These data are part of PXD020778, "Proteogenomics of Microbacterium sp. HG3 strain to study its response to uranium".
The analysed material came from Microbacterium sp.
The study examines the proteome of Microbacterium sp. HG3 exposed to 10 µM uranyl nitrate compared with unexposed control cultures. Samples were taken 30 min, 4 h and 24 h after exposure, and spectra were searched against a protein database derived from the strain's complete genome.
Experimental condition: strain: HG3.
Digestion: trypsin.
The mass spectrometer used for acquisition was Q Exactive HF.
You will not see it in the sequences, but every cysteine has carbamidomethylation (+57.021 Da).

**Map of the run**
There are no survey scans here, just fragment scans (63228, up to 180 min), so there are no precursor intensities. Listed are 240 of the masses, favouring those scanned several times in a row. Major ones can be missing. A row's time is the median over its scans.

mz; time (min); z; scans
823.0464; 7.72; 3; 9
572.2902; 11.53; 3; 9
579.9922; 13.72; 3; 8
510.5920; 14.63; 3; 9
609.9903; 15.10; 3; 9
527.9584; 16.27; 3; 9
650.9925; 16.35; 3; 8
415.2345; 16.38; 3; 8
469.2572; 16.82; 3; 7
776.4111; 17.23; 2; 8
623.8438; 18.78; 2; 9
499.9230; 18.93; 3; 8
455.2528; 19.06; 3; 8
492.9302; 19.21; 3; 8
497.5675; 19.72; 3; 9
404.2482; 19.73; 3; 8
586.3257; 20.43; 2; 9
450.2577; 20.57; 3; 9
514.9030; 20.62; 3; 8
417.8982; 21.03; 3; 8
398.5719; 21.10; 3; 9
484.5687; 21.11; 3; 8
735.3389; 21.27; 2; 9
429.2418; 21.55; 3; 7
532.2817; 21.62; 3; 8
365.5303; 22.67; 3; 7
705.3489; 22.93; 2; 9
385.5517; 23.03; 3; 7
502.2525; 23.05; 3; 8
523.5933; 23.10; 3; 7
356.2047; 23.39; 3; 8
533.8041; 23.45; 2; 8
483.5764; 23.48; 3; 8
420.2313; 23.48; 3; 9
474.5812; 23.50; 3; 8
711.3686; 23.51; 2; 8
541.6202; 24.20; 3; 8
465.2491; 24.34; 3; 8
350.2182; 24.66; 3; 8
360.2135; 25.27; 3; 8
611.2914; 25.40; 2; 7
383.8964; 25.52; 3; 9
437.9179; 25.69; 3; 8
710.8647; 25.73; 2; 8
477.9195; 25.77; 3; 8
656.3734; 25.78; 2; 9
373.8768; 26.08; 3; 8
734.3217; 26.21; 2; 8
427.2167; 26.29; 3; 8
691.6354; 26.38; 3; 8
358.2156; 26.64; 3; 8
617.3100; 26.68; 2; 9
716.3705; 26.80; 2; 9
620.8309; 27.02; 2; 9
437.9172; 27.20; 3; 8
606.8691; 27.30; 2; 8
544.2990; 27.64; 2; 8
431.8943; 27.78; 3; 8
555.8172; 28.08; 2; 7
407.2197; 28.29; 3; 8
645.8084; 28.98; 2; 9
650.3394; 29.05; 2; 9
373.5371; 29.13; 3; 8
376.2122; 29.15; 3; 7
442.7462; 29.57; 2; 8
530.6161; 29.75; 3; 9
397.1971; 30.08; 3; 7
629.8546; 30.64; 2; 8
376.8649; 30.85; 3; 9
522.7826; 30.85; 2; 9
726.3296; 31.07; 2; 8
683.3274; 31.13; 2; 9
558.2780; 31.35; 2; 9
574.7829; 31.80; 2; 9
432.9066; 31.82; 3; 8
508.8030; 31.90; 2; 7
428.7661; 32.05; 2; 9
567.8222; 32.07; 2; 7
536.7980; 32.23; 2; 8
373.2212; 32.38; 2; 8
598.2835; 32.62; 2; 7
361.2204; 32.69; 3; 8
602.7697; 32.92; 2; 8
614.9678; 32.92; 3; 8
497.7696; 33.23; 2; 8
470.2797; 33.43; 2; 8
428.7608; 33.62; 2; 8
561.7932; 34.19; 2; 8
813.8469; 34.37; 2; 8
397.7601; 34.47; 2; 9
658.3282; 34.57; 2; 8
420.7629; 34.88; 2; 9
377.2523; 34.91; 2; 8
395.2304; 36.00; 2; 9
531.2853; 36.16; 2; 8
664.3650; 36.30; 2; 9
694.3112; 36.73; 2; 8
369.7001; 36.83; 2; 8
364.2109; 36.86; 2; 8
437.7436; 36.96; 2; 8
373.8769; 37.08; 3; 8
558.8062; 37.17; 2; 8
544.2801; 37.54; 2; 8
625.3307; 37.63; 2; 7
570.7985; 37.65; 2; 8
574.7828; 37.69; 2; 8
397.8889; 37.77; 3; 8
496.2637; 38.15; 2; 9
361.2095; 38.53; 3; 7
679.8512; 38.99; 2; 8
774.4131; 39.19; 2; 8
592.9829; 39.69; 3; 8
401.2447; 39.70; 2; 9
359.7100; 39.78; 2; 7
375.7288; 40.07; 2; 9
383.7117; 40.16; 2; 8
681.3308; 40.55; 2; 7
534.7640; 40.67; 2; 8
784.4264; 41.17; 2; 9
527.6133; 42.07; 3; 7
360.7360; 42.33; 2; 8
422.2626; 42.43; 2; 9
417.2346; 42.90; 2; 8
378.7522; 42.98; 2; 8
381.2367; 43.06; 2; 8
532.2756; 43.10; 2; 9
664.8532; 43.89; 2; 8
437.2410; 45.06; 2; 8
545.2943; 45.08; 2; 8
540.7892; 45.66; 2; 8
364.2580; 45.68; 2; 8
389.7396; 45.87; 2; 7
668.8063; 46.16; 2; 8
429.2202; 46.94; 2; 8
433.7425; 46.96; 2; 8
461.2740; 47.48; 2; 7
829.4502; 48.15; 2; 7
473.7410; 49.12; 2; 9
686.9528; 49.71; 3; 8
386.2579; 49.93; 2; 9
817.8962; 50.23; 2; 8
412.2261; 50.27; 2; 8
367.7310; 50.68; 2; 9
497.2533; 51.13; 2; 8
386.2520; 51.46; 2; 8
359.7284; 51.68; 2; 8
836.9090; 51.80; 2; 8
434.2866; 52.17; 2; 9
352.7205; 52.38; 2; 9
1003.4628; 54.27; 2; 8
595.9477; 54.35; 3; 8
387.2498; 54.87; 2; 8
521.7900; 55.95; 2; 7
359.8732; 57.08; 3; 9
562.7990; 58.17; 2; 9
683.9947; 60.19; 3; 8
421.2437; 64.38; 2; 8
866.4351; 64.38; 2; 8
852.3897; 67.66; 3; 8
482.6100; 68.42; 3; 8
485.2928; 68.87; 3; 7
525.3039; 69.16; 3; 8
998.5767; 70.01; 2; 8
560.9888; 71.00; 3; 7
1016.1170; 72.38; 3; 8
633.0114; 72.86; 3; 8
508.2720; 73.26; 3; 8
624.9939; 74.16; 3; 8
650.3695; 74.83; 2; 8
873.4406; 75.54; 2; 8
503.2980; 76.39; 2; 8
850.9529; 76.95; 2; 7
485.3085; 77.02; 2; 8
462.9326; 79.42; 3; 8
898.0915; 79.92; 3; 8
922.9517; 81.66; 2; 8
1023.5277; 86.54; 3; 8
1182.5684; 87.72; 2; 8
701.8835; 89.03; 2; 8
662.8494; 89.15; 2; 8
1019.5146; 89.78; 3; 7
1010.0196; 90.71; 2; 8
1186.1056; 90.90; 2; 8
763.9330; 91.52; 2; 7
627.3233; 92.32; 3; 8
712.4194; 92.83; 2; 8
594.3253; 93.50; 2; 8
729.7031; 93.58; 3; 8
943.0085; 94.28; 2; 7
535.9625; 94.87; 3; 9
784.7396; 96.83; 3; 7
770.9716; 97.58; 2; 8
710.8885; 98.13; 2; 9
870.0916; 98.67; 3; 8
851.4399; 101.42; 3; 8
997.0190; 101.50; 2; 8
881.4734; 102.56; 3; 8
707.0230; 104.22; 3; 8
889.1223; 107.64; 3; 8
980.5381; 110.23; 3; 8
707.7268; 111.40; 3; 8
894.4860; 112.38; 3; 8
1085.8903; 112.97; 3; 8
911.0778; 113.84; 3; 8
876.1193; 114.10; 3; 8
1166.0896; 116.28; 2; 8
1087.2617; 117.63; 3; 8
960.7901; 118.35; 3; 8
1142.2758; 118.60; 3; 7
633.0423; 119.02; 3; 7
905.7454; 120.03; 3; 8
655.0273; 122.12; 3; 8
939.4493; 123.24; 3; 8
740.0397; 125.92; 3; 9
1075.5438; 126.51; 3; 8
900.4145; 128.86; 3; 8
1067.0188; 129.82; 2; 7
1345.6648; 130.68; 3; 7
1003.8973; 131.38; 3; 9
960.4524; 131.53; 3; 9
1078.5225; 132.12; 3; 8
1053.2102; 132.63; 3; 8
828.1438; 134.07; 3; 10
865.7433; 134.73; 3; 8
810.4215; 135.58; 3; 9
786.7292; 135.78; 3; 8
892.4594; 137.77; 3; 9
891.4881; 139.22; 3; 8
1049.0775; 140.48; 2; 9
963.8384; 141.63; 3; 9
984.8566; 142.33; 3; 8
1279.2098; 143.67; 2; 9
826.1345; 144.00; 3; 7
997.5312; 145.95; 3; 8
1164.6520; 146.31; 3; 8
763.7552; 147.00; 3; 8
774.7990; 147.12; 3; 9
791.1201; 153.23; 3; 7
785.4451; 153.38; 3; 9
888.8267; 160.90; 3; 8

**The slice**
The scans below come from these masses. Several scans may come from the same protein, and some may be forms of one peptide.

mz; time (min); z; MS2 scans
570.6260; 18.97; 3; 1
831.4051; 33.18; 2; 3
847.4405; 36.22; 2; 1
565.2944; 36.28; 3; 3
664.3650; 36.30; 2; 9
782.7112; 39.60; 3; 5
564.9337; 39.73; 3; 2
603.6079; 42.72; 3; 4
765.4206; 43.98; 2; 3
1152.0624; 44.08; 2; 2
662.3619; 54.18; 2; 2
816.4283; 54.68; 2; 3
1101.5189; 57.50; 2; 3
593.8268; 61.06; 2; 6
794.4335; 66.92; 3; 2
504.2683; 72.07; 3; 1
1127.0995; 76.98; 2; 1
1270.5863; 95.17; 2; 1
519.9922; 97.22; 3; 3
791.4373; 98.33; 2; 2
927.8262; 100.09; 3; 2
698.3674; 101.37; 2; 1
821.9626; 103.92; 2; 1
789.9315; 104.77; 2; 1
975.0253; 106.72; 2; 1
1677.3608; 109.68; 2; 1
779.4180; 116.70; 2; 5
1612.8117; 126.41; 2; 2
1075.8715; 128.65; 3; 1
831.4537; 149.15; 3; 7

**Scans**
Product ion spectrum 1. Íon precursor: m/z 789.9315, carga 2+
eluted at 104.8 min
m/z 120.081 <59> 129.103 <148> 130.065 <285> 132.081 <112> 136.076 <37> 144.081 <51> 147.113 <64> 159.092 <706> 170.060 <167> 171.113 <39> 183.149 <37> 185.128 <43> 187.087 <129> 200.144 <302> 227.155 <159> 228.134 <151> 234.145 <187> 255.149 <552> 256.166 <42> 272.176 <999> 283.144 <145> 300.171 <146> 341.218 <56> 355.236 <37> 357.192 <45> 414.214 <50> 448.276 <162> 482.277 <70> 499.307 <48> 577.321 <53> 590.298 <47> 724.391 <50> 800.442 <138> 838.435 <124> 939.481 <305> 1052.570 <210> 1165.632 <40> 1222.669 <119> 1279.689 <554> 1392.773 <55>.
Shortlist: {"WLGGLLTNFQ(+0.98)TISK": "99%"}
Peaks accounted for:
147.113: y1+
234.145: y2+
448.276: y4+
577.321: y5+
724.391: y6+
838.435: y7+
939.481: y8+
1052.570: y9+
1222.669: y11+
1279.689: y12+
1392.773: y13+
300.171: b2+
357.192: b3+
414.214: b4+
129.103: y1-H2O+
272.176: a2+
171.113: LG internal
228.134: LGG internal
341.218: LGGL internal
120.081: F immonium
159.092: W immonium

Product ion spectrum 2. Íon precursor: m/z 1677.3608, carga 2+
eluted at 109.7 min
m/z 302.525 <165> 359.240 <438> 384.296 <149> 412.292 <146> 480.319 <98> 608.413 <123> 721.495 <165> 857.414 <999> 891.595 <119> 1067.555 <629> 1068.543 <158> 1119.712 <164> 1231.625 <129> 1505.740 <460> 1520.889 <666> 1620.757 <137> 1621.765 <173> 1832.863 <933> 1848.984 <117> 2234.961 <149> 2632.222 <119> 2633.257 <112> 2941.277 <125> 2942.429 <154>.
Shortlist: {"KLGIPVIGILDTNADPDDFQYPIPGNDDAIR isolated at M+1": "90%"}
Peaks accounted for:
359.240: y3+
857.414: y8+
1067.555: y10+
1505.740: y13+
1620.757: y14+
1832.863: y16+
2632.222: y24+
412.292: b4+
608.413: b6+
721.495: b7+
891.595: b9+
1119.712: b11+
1520.889: b15+
384.296: a4+
480.319: PVIGI internal
1621.765: y14+ isotope

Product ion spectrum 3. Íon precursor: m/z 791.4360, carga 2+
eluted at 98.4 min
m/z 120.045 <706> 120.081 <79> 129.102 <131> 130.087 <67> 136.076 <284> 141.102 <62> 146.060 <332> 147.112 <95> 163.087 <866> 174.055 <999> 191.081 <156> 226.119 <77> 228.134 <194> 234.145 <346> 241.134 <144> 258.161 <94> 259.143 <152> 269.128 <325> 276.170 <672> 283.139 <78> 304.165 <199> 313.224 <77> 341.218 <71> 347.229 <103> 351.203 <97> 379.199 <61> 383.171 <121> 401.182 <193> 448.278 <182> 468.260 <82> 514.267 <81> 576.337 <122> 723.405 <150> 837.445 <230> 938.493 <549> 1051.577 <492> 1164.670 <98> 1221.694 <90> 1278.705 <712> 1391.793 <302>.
Against scan 1, this peptide measures about 3.01 Da heavier. Shared peaks include that scan's y1+, y2+ and y4+.
Shortlist: {"W(+3.99)LGGLLTNFQTISK": "90%"}
Peaks accounted for:
147.112: y1+
234.145: y2+
347.229: y3+
448.278: y4+
576.337: y5+
723.405: y6+
837.445: y7+
938.493: y8+
1051.577: y9+
1164.670: y10+
1221.694: y11+
1278.705: y12+
1391.793: y13+
304.165: b2+
129.102: y1-H2O+
130.087: y1-NH3+
163.087: a1+
276.170: a2+
228.134: LGG internal
341.218: LGGL internal
120.081: F immonium

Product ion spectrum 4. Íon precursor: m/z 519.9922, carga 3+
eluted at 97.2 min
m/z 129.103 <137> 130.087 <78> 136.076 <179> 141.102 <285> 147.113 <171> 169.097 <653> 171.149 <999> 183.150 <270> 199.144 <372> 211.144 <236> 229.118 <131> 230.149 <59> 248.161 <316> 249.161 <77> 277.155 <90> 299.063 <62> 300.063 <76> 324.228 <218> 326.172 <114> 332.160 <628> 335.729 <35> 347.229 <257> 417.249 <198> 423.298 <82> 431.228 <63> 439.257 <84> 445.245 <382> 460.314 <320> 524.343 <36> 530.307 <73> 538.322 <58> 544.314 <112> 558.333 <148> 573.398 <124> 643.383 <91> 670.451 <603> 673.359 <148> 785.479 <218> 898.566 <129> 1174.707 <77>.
Shortlist: no confident match

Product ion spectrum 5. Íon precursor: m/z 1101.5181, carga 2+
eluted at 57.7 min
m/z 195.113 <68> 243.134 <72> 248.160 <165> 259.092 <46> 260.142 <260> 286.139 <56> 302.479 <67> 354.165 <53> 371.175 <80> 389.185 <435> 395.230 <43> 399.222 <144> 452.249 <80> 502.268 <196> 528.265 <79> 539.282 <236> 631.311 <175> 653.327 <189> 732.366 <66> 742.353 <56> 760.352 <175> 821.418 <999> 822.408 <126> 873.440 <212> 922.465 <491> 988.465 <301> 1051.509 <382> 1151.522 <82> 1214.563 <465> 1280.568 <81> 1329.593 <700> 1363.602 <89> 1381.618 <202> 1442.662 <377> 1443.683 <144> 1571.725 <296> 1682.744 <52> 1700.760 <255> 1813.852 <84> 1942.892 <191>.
Shortlist: {"MKELEELDYETPANSGFTK": "99%"}
Peaks accounted for:
248.160: y2+
395.230: y3+
452.249: y4+
539.282: y5+
653.327: y6+
821.418: y8+
922.465: y9+
1051.509: y10+
1214.563: y11+
1329.593: y12+
1442.662: y13+
1571.725: y14+
1700.760: y15+
1813.852: y16+
1942.892: y17+
260.142: b2+
389.185: b3+
502.268: b4+
631.311: b5+
760.352: b6+
873.440: b7+
988.465: b8+
1151.522: b9+
1280.568: b10+
1381.618: b11+
1682.744: y15-H2O+
371.175: b3-H2O+
742.353: b6-H2O+
1363.602: b11-H2O+
243.134: EL internal
259.092: EE internal

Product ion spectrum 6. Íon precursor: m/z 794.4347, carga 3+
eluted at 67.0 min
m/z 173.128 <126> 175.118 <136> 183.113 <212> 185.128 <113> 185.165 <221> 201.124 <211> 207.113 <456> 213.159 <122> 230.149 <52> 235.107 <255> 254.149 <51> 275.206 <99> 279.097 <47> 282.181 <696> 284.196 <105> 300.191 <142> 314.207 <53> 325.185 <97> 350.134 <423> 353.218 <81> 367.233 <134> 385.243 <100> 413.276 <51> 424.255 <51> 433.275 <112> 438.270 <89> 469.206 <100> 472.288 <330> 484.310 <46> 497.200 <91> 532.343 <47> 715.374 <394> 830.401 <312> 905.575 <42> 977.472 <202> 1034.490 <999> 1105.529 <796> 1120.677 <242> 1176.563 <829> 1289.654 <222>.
Shortlist: {"AYDFVKETVAHGGTILFVGTKK": "90%"}
Peaks accounted for:
275.206: y2+
433.275: y4+
532.343: y5+
905.575: y8+
1120.677: y11+
235.107: b2+
350.134: b3+
497.200: b4+
207.113: a2+
469.206: a4+
Likely co-fragmented peptide: VTVIAAGFDGGEPSLR, 2+, precursor 794.92. Ions: y1+ 175.118, b2+ 201.124, b3+ 300.191, b4+ 413.276, y4+ 472.288, b5+ 484.310, y7+ 715.374, y8+ 830.401, y10+ 1034.490, y11+ 1105.529, y12+ 1176.563

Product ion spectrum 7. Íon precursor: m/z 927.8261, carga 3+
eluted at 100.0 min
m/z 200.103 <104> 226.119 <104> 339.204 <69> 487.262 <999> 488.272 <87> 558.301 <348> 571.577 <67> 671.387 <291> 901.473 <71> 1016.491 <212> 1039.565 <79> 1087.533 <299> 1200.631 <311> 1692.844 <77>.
Shortlist: {"AQELKDIVAAVGADTVIADTELAPSQR": "90%"}
Peaks accounted for:
487.262: y4+
558.301: y5+
671.387: y6+
901.473: y8+
1016.491: y9+
1087.533: y10+
1200.631: y11+
200.103: b2+
1039.565: b10+

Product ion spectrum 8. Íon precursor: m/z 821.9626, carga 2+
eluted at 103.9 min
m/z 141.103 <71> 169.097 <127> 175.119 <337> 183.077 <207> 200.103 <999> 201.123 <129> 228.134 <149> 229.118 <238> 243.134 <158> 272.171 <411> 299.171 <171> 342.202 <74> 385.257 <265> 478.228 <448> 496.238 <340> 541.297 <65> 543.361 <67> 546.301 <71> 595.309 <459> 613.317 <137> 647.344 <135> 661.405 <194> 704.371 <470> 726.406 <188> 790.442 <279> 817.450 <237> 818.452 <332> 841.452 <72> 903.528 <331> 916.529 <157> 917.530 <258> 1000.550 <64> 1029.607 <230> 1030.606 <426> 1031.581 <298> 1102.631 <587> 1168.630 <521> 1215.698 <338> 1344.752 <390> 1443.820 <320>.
Shortlist: {"AQVELAQLEYLLPR": "99%"}
Peaks accounted for:
175.119: y1+
272.171: y2+
385.257: y3+
661.405: y5+
790.442: y6+
903.528: y7+
1031.581: y8+
1102.631: y9+
1215.698: y10+
1344.752: y11+
1443.820: y12+
200.103: b2+
299.171: b3+
541.297: b5+
183.077: b2-NH3+
595.309: b6-NH3+
201.123: VE-CO internal
228.134: QV internal
229.118: VE internal
243.134: EL internal
342.202: VEL internal

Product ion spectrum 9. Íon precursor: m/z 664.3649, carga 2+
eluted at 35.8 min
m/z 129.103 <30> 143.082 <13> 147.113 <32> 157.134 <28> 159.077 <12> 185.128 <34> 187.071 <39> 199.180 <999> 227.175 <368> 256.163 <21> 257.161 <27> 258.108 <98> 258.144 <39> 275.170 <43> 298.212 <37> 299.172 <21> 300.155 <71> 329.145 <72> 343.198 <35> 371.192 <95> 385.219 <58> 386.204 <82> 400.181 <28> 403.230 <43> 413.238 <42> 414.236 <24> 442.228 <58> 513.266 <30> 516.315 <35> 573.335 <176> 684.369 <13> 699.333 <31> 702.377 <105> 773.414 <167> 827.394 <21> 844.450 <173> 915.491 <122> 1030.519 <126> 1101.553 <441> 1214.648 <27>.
Shortlist: {"IIADAAAEGLQQK": "99%"}
Peaks accounted for:
147.113: y1+
275.170: y2+
403.230: y3+
516.315: y4+
573.335: y5+
702.377: y6+
773.414: y7+
844.450: y8+
915.491: y9+
1030.519: y10+
1101.553: y11+
1214.648: y12+
227.175: b2+
298.212: b3+
413.238: b4+
129.103: y1-H2O+
257.161: y2-H2O+
258.144: y2-NH3+
385.219: y3-H2O+
386.204: y3-NH3+
684.369: y6-H2O+
199.180: a2+
143.082: AA internal
157.134: IA-CO internal
159.077: AD-CO internal
185.128: IA internal
187.071: AD internal
258.108: ADA internal
299.172: GLQ internal
300.155: IAD internal
329.145: ADAA internal
371.192: IADA internal

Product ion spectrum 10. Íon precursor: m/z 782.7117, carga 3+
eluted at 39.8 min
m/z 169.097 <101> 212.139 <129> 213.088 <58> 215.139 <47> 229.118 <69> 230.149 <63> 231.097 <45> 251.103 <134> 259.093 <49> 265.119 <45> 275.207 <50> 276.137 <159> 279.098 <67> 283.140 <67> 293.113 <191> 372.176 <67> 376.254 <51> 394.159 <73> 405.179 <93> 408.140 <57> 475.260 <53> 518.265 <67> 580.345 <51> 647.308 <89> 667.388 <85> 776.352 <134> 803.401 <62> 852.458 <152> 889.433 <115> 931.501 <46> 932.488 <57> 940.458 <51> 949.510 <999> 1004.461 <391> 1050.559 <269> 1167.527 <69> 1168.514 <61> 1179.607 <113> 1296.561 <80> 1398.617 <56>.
Shortlist: {"M(+15.99)KELEELDYETPANSGFTKK": "99%"}
Peaks accounted for:
275.207: y2+
376.254: y3+
580.345: y5+
852.458: y8+
949.510: y9+
475.260: y9++
1050.559: y10+
1179.607: y11+
276.137: b2+
405.179: b3+
518.265: b4+
647.308: b5+
776.352: b6+
889.433: b7+
1004.461: b8+
1167.527: b9+
1296.561: b10+
931.501: y9-H2O+
932.488: y9-NH3+
212.139: b2-CH4SO+
940.458: b8-CH4SO+
169.097: PA internal
213.088: ET-H2O internal
229.118: LD internal
230.149: TK internal
231.097: ET internal
251.103: DY-CO internal
259.093: EE internal
265.119: YE-CO internal
279.098: DY internal
283.140: PAN internal
293.113: YE internal
372.176: ELE internal
394.159: YET internal
408.140: DYE internal

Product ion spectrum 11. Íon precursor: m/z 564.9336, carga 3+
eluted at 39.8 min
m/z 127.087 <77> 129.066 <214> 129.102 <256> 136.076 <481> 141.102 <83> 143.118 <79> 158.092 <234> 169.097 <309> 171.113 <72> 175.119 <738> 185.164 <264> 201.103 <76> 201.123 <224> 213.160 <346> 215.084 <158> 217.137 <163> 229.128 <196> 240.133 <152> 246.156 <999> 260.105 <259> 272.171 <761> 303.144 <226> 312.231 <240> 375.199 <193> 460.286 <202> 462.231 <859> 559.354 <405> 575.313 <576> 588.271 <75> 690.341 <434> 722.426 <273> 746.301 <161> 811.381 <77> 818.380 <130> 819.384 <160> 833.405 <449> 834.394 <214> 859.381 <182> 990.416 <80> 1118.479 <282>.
Shortlist: {"AGMLDRETEDLSEAR": "99%"}
Peaks accounted for:
175.119: y1+
246.156: y2+
375.199: y3+
462.231: y4+
575.313: y5+
690.341: y6+
819.384: y7+
811.381: y14++
129.066: b2+
260.105: b3+
1118.479: b10+
158.092: y1-NH3+
229.128: y2-NH3+
201.123: LS internal

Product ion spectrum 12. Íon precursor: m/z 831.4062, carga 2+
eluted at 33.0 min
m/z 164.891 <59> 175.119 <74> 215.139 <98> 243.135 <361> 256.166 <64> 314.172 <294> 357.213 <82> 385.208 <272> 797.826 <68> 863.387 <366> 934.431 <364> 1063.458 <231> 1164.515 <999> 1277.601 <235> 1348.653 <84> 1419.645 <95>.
Shortlist: {"LEAAITEAGSEEAGSAR": "99%"}
Peaks accounted for:
175.119: y1+
863.387: y9+
934.431: y10+
1063.458: y11+
1164.515: y12+
1277.601: y13+
243.135: b2+
314.172: b3+
385.208: b4+
215.139: a2+
357.213: a4+
256.166: AAI internal

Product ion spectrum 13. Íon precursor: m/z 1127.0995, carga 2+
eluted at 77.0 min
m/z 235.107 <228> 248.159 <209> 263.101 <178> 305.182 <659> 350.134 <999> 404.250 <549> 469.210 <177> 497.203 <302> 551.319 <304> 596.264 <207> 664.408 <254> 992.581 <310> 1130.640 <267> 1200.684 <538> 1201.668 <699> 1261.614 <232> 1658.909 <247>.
Compared with scan 6, this peptide measures about 128.10 Da lighter. Recurring here: scan 6's b2+, b3+ and b4+. Moved by the same mass: scan 6's y4+ to 305.182 (y3+ here), y5+ to 404.250 (y4+ here), y11+ to 992.581 (y10+ here).
Shortlist: {"AYDFVKETVAHGGTILFVGTK": "99%"}
Peaks accounted for:
248.159: y2+
305.182: y3+
404.250: y4+
551.319: y5+
664.408: y6+
992.581: y10+
1200.684: y12+
235.107: b2+
350.134: b3+
497.203: b4+
596.264: b5+
1261.614: b11+
469.210: a4+
263.101: DF internal

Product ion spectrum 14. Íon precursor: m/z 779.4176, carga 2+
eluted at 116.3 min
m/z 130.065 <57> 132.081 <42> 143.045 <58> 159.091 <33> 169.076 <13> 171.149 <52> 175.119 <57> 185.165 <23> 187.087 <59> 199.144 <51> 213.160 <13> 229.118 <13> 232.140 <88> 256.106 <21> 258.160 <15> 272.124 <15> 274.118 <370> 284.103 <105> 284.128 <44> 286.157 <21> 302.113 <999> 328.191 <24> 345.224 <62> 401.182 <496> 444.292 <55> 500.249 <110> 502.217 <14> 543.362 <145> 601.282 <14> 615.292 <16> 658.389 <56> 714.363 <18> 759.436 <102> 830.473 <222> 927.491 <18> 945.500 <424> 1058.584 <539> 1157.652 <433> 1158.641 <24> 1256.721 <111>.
Shortlist: {"DWVVIDATDVVLGR": "99%"}
Peaks accounted for:
175.119: y1+
232.140: y2+
345.224: y3+
444.292: y4+
543.362: y5+
658.389: y6+
759.436: y7+
830.473: y8+
945.500: y9+
1058.584: y10+
1157.652: y11+
1256.721: y12+
302.113: b2+
401.182: b3+
500.249: b4+
927.491: y9-H2O+
284.103: b2-H2O+
274.118: a2+
171.149: VV-CO internal
185.165: VI-CO internal
199.144: VV internal
213.160: VI internal
229.118: ID internal
258.160: WV-CO internal
286.157: WV internal
159.091: W immonium

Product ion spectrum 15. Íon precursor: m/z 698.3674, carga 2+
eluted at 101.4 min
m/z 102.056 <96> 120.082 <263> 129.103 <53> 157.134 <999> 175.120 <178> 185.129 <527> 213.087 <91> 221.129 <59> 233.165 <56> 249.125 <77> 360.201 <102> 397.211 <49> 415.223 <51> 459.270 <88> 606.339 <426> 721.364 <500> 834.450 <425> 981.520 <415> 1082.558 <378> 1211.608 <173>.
Shortlist: {"ALETFLDFVNAR": "99%"}
Peaks accounted for:
175.120: y1+
360.201: y3+
459.270: y4+
606.339: y5+
721.364: y6+
834.450: y7+
981.520: y8+
1082.558: y9+
1211.608: y10+
185.129: b2+
415.223: b4+
397.211: b4-H2O+
157.134: a2+
221.129: TF-CO internal
249.125: TF internal
102.056: E immonium
120.082: F immonium

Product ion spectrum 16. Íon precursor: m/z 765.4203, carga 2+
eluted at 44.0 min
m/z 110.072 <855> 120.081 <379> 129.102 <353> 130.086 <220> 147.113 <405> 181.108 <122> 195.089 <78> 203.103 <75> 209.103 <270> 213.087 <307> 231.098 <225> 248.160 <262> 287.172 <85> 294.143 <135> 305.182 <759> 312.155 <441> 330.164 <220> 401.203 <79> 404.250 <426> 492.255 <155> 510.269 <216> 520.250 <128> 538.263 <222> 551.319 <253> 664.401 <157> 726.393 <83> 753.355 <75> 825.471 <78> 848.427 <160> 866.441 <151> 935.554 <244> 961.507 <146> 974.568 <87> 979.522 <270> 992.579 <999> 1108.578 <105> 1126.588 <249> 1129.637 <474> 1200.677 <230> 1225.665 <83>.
Relative to scan 13, the neutral mass is about 723.36 Da lighter. Recurring here: scan 13's y2+, y3+, y4+, y5+, y6+, y10+ and y12+. Shifted by that mass: that scan's b11+ to 538.263 (b5+ here).
Shortlist: {"ETVAHGGTILFVGTK": "99%"}
Peaks accounted for:
147.113: y1+
248.160: y2+
305.182: y3+
404.250: y4+
551.319: y5+
664.401: y6+
935.554: y9+
992.579: y10+
1129.637: y11+
1200.677: y12+
231.098: b2+
330.164: b3+
401.203: b4+
538.263: b5+
753.355: b8+
866.441: b9+
979.522: b10+
1126.588: b11+
1225.665: b12+
129.102: y1-H2O+
130.086: y1-NH3+
287.172: y3-H2O+
974.568: y10-H2O+
213.087: b2-H2O+
312.155: b3-H2O+
520.250: b5-H2O+
848.427: b9-H2O+
961.507: b10-H2O+
1108.578: b11-H2O+
203.103: a2+
510.269: a5+
181.108: AH-CO internal
195.089: HG internal
209.103: AH internal
110.072: H immonium
120.081: F immonium

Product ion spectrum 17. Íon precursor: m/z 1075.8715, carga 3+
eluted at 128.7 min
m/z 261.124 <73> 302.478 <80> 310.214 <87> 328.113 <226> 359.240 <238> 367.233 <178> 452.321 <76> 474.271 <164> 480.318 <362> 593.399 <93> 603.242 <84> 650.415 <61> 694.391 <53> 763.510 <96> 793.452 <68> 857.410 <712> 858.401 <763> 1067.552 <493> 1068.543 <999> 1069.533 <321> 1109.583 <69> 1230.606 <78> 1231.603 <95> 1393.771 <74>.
Shortlist: {"LGIPVIGILDTN(+0.98)ADPDDFQYPIPGNDDAIR": "25%", "LGIPVIGILDTNADPDDFQ(+0.98)YPIPGNDDAIR": "10%", "LGIPVIGILDTNADPDDFQYPIPGN(+0.98)DDAIR": "5%"}
Fragments explained for the first candidate:
359.240: y3+
474.271: y4+
857.410: y8+
1067.552: y10+
1230.606: y11+
480.318: b5+
593.399: b6+
650.415: b7+
763.510: b8+
1393.771: b14+
452.321: a5+
261.124: YP internal
310.214: IPV internal
328.113: DPD internal
367.233: GIPV internal
603.242: PDDFQ internal
1231.603: y11+ isotope

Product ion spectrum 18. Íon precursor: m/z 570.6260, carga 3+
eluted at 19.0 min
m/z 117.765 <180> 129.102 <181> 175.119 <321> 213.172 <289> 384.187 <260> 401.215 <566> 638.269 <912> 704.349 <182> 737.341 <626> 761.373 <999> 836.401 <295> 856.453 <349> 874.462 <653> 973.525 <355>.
Shortlist: {"HPAGM(+15.99)QVVLGTTTPER": "90%"}
Peaks accounted for:
175.119: y1+
401.215: y3+
704.349: y6+
761.373: y7+
874.462: y8+
973.525: y9+
638.269: b6+
737.341: b7+
836.401: b8+
384.187: y3-NH3+
856.453: y8-H2O+

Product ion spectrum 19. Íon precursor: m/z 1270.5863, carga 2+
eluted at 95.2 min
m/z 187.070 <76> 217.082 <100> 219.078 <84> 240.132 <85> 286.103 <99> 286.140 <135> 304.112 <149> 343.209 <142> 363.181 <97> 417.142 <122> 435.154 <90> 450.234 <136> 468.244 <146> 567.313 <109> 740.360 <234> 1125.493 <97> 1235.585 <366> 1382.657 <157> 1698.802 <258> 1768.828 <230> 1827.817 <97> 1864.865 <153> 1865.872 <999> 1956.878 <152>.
Shortlist: {"SESMLQPPYYLTMQMPGQDAPR": "90%"}
Peaks accounted for:
343.209: y3+
740.360: y7+
1864.865: y16+
217.082: b2+
304.112: b3+
435.154: b4+
286.103: b3-H2O+
417.142: b4-H2O+
Likely co-fragmented peptide: EGVVTVEESQTFGTELELTEGMR, 2+, precursor 1271.10. Ions: b2+ 187.070, b3+ 286.140, y3+ 363.181, y11+ 1235.585, y12+ 1382.657, y15+ 1698.802, y17+ 1956.878

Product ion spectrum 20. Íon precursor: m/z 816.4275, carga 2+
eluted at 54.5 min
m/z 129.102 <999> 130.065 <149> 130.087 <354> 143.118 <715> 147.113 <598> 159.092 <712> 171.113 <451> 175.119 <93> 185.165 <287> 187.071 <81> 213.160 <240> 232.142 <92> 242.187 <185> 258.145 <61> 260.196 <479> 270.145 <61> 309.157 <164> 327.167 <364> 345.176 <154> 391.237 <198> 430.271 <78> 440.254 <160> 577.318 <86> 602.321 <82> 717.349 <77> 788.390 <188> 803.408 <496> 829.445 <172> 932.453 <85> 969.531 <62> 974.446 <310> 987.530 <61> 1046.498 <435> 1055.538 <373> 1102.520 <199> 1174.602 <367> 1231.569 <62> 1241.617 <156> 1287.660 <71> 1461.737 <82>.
Shortlist: {"GISSLKNEPEWMLK": "99%"}
Peaks accounted for:
147.113: y1+
260.196: y2+
391.237: y3+
577.318: y4+
803.408: y6+
932.453: y7+
1046.498: y8+
1174.602: y9+
1287.660: y10+
1461.737: y12+
171.113: b2+
258.145: b3+
345.176: b4+
829.445: b8+
1055.538: b10+
1241.617: b11+
129.102: y1-H2O+
130.087: y1-NH3+
242.187: y2-H2O+
327.167: b4-H2O+
440.254: b5-H2O+
143.118: a2+
159.092: W immonium

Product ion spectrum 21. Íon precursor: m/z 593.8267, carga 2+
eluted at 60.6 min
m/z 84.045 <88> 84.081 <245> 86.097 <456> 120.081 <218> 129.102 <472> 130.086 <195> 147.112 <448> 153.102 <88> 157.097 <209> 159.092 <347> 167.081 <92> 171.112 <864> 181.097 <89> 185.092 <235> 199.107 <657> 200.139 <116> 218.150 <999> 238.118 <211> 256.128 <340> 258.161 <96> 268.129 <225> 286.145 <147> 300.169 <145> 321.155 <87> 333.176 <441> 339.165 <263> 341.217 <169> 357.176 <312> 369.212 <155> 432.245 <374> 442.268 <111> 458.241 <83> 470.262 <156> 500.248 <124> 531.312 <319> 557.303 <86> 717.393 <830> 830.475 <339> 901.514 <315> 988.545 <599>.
Shortlist: {"TPSAIWVVDAK": "99%"}
Peaks accounted for:
147.112: y1+
218.150: y2+
333.176: y3+
432.245: y4+
531.312: y5+
717.393: y6+
830.475: y7+
901.514: y8+
988.545: y9+
199.107: b2+
357.176: b4+
470.262: b5+
129.102: y1-H2O+
130.086: y1-NH3+
200.139: y2-H2O+
181.097: b2-H2O+
268.129: b3-H2O+
339.165: b4-H2O+
171.112: a2+
442.268: a5+
157.097: PS-CO internal
167.081: PS-H2O internal
185.092: PS internal
238.118: PSA-H2O internal
256.128: PSA internal
300.169: IW internal
369.212: PSAI internal
458.241: SAIW internal
500.248: WVVD internal
84.081: K-NH3 immonium
86.097: L/I immonium
159.092: W immonium

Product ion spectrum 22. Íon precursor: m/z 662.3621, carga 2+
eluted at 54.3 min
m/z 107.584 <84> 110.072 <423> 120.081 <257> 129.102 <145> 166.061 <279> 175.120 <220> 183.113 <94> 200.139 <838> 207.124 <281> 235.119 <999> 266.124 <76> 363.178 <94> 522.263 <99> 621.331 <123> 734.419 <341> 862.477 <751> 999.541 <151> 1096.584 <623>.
Shortlist: {"NLPHQLVEAFR": "99%"}
Peaks accounted for:
175.120: y1+
522.263: y4+
621.331: y5+
734.419: y6+
862.477: y7+
999.541: y8+
1096.584: y9+
200.139: a2+
207.124: PH-CO internal
235.119: PH internal
266.124: HQ internal
363.178: PHQ internal
110.072: H immonium
120.081: F immonium

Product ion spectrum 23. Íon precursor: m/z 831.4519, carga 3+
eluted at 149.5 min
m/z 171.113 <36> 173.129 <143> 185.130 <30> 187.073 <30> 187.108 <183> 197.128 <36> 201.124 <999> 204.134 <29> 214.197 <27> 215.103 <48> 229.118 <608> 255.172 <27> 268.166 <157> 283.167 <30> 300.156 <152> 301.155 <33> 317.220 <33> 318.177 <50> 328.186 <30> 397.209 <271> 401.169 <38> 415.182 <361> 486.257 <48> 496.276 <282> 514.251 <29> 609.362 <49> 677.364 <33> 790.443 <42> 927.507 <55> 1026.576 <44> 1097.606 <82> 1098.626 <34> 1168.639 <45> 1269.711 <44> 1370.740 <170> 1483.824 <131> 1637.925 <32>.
Shortlist: {"DIADVPAVEVITTAAVHLMSAAAVK": "99%"}
Peaks accounted for:
317.220: y3+
677.364: y7+
790.443: y8+
927.507: y9+
1026.576: y10+
1097.606: y11+
1168.639: y12+
1269.711: y13+
1370.740: y14+
1483.824: y15+
229.118: b2+
300.156: b3+
415.182: b4+
514.251: b5+
201.124: a2+
486.257: a5+
171.113: AV internal
185.130: IA internal
187.073: AD internal
187.108: DV-CO internal
197.128: VP internal
215.103: DV internal
268.166: VPA internal
328.186: VEV internal
397.209: PAVE internal
496.276: PAVEV internal
609.362: PAVEVI internal

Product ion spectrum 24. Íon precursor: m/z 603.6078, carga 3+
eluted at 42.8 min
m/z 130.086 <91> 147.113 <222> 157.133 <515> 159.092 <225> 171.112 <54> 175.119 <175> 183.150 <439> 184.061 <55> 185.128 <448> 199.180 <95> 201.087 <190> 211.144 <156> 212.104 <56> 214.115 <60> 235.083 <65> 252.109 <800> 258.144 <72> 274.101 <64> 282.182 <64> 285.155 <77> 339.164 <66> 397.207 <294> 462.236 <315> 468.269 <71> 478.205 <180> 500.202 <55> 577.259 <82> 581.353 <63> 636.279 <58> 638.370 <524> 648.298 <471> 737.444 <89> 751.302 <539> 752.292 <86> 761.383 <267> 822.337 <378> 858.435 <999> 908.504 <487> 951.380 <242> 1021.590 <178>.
Shortlist: {"HNPETGDAEPLADWEK": "99%"}
Peaks accounted for:
147.113: y1+
462.236: y3+
577.259: y4+
648.298: y5+
761.383: y6+
858.435: y7+
252.109: b2+
478.205: b4+
636.279: b6+
751.302: b7+
822.337: b8+
951.380: b9+
130.086: y1-NH3+
258.144: y2-H2O+
235.083: b2-NH3+
157.133: LA-CO internal
183.150: PL-CO internal
185.128: LA internal
201.087: AE internal
211.144: PL internal
212.104: NP internal
274.101: TGD internal
282.182: PLA internal
397.207: PLAD internal
500.202: PETGD internal
159.092: W immonium

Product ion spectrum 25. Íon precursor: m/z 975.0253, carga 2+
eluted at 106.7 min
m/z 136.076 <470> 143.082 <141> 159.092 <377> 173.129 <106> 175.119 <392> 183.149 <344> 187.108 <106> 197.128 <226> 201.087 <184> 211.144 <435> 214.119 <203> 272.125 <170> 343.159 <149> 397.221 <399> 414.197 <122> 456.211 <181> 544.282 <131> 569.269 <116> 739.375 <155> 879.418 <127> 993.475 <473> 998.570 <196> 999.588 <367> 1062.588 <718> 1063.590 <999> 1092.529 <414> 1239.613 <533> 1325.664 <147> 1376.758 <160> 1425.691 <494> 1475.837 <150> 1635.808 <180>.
Shortlist: {"ITVPLWFVNGQYDQLR": "90%"}
Peaks accounted for:
175.119: y1+
993.475: y8+
1239.613: y10+
1425.691: y11+
197.128: b2-H2O+
397.221: PLW internal
136.076: Y immonium
159.092: W immonium

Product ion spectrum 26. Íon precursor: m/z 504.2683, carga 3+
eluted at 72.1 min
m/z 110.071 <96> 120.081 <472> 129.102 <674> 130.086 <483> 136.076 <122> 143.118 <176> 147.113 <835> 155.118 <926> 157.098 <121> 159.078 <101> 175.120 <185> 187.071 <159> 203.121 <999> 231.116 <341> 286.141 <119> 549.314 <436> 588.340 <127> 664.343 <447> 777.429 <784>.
Shortlist: not identified

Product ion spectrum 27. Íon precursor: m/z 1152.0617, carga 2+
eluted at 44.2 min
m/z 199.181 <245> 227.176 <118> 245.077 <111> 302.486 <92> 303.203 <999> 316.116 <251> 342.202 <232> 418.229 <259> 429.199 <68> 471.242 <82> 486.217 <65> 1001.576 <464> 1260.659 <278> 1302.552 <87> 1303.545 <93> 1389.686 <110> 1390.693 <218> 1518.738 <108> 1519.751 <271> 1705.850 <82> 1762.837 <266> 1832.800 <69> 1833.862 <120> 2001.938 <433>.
Shortlist: {"LLDEAGWEEGSDGIREKDGVK": "90%"}
Peaks accounted for:
303.203: y3+
418.229: y4+
1001.576: y9+
1260.659: y12+
1389.686: y13+
1518.738: y14+
227.176: b2+
342.202: b3+
471.242: b4+
1302.552: b12+
199.181: a2+
245.077: DE internal
316.116: DEA internal
429.199: LDEA internal
1303.545: b12+ isotope

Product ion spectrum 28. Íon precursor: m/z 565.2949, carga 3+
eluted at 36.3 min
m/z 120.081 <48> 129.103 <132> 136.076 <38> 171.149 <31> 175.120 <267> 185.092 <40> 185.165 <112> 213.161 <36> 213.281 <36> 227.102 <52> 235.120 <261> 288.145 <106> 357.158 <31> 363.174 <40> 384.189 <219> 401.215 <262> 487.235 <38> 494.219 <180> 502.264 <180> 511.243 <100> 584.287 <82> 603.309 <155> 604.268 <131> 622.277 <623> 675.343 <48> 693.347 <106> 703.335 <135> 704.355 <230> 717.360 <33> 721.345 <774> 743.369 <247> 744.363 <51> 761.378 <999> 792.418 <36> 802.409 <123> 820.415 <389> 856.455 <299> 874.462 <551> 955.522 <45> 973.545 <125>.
Relative to scan 18, this peptide measures about 15.99 Da lighter. Recurring here: scan 18's y1+, y3+, y6+, y7+, y8+ and y9+. Moved by the same mass: that scan's b6+ to 622.277, b7+ to 721.345, b8+ to 820.415.
Shortlist: {"HPAGMQVVLGTTTPER": "99%"}
Peaks accounted for:
175.120: y1+
401.215: y3+
502.264: y4+
603.309: y5+
704.355: y6+
761.378: y7+
874.462: y8+
973.545: y9+
235.120: b2+
363.174: b4+
494.219: b5+
622.277: b6+
721.345: b7+
820.415: b8+
384.189: y3-NH3+
743.369: y7-H2O+
856.455: y8-H2O+
955.522: y9-H2O+
288.145: b3-H2O+
604.268: b6-H2O+
703.335: b7-H2O+
802.409: b8-H2O+
693.347: a7+
792.418: a8+
185.165: VL-CO internal
213.161: VL internal
227.102: PE internal
357.158: PAGM internal
584.287: PAGMQV internal

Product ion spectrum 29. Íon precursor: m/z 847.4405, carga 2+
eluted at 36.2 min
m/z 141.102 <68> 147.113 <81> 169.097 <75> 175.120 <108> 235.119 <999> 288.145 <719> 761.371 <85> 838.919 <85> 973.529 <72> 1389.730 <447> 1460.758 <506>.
Same neutral mass as scan 28, in a different charge state and at about the same time. Recurring here: scan 28's b2+, y1+, y7+ and y9+.
Shortlist: {"HPAGMQVVLGTTTPER": "90%"}
Peaks accounted for:
175.120: y1+
761.371: y7+
973.529: y9+
235.119: b2+
288.145: b3-H2O+
838.919: precursor-NH3++
141.102: PA-CO internal
169.097: PA internal

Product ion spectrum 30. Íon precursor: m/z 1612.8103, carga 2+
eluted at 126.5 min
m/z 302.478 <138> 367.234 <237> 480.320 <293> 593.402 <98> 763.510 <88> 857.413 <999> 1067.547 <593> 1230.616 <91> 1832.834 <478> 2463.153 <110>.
Shortlist: {"LGIPVIGILDTNADPDDFQYPIPGNDDAIR": "60%"}
Peaks accounted for:
857.413: y8+
1067.547: y10+
1230.616: y11+
1832.834: y16+
480.320: b5+
593.402: b6+
763.510: b8+
367.234: GIPV internal

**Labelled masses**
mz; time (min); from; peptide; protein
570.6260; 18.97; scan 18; HPAGM(+15.99)QVVLGTTTPER; -
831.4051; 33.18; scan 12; LEAAITEAGSEEAGSAR; -
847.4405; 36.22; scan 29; HPAGMQVVLGTTTPER; -
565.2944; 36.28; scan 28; HPAGMQVVLGTTTPER; -
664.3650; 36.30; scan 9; IIADAAAEGLQQK; rpsB
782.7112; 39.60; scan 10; M(+15.99)KELEELDYETPANSGFTKK; rpsB
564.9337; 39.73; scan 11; AGMLDRETEDLSEAR; -
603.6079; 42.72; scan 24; HNPETGDAEPLADWEK; rpsB
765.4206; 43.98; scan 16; ETVAHGGTILFVGTK; rpsB
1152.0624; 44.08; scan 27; LLDEAGWEEGSDGIREKDGVK; -
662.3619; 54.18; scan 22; NLPHQLVEAFR; hflX
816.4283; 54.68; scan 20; GISSLKNEPEWMLK; -
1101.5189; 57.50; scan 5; MKELEELDYETPANSGFTK; rpsB
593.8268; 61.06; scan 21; TPSAIWVVDAK; rpsB
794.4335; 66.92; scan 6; AYDFVKETVAHGGTILFVGTKK; rpsB
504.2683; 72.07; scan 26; not assigned; -
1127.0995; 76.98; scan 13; AYDFVKETVAHGGTILFVGTK; rpsB
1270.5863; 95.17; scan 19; SESMLQPPYYLTMQMPGQDAPR; -
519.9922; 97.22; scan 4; not assigned; -
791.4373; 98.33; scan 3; W(+3.99)LGGLLTNFQTISK; rpsB
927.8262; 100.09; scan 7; AQELKDIVAAVGADTVIADTELAPSQR; hflX
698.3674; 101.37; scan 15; ALETFLDFVNAR; -
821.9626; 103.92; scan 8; AQVELAQLEYLLPR; hflX
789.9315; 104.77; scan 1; WLGGLLTNFQ(+0.98)TISK; rpsB
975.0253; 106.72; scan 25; ITVPLWFVNGQYDQLR; -
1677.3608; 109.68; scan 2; KLGIPVIGILDTNADPDDFQYPIPGNDDAIR isolated at M+1; rpsB
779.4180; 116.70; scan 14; DWVVIDATDVVLGR; rplM
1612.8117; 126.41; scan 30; LGIPVIGILDTNADPDDFQYPIPGNDDAIR (uncertain); rpsB, if the peptide is right
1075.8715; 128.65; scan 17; LGIPVIGILDTN(+0.98)ADPDDFQYPIPGNDDAIR (only a guess); rpsB, if the peptide is right
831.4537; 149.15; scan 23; DIADVPAVEVITTAAVHLMSAAAVK; DUF1844 domain-containing protein (A0A4Y4B391)

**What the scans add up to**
- Scans 1, 2, 3, 5, 6, 9, 10, 13, 16, 21 and 24: 10 peptides of 30S ribosomal protein S2 (rpsB, A0ACD4B1K3, Microbacterium maritypicum). These scans cover residues 53-74, 96-109, 114-133, 158-168, 179-209 and 217-245 of its 316 residues. Scans 17 and 30 may belong here too.
- Scans 7, 8 and 22: 3 peptides of GTPase HflX (hflX, A0AAD3X4J4, Microbacterium maritypicum). These scans cover residues 140-166, 199-212 and 343-353 of its 503 residues.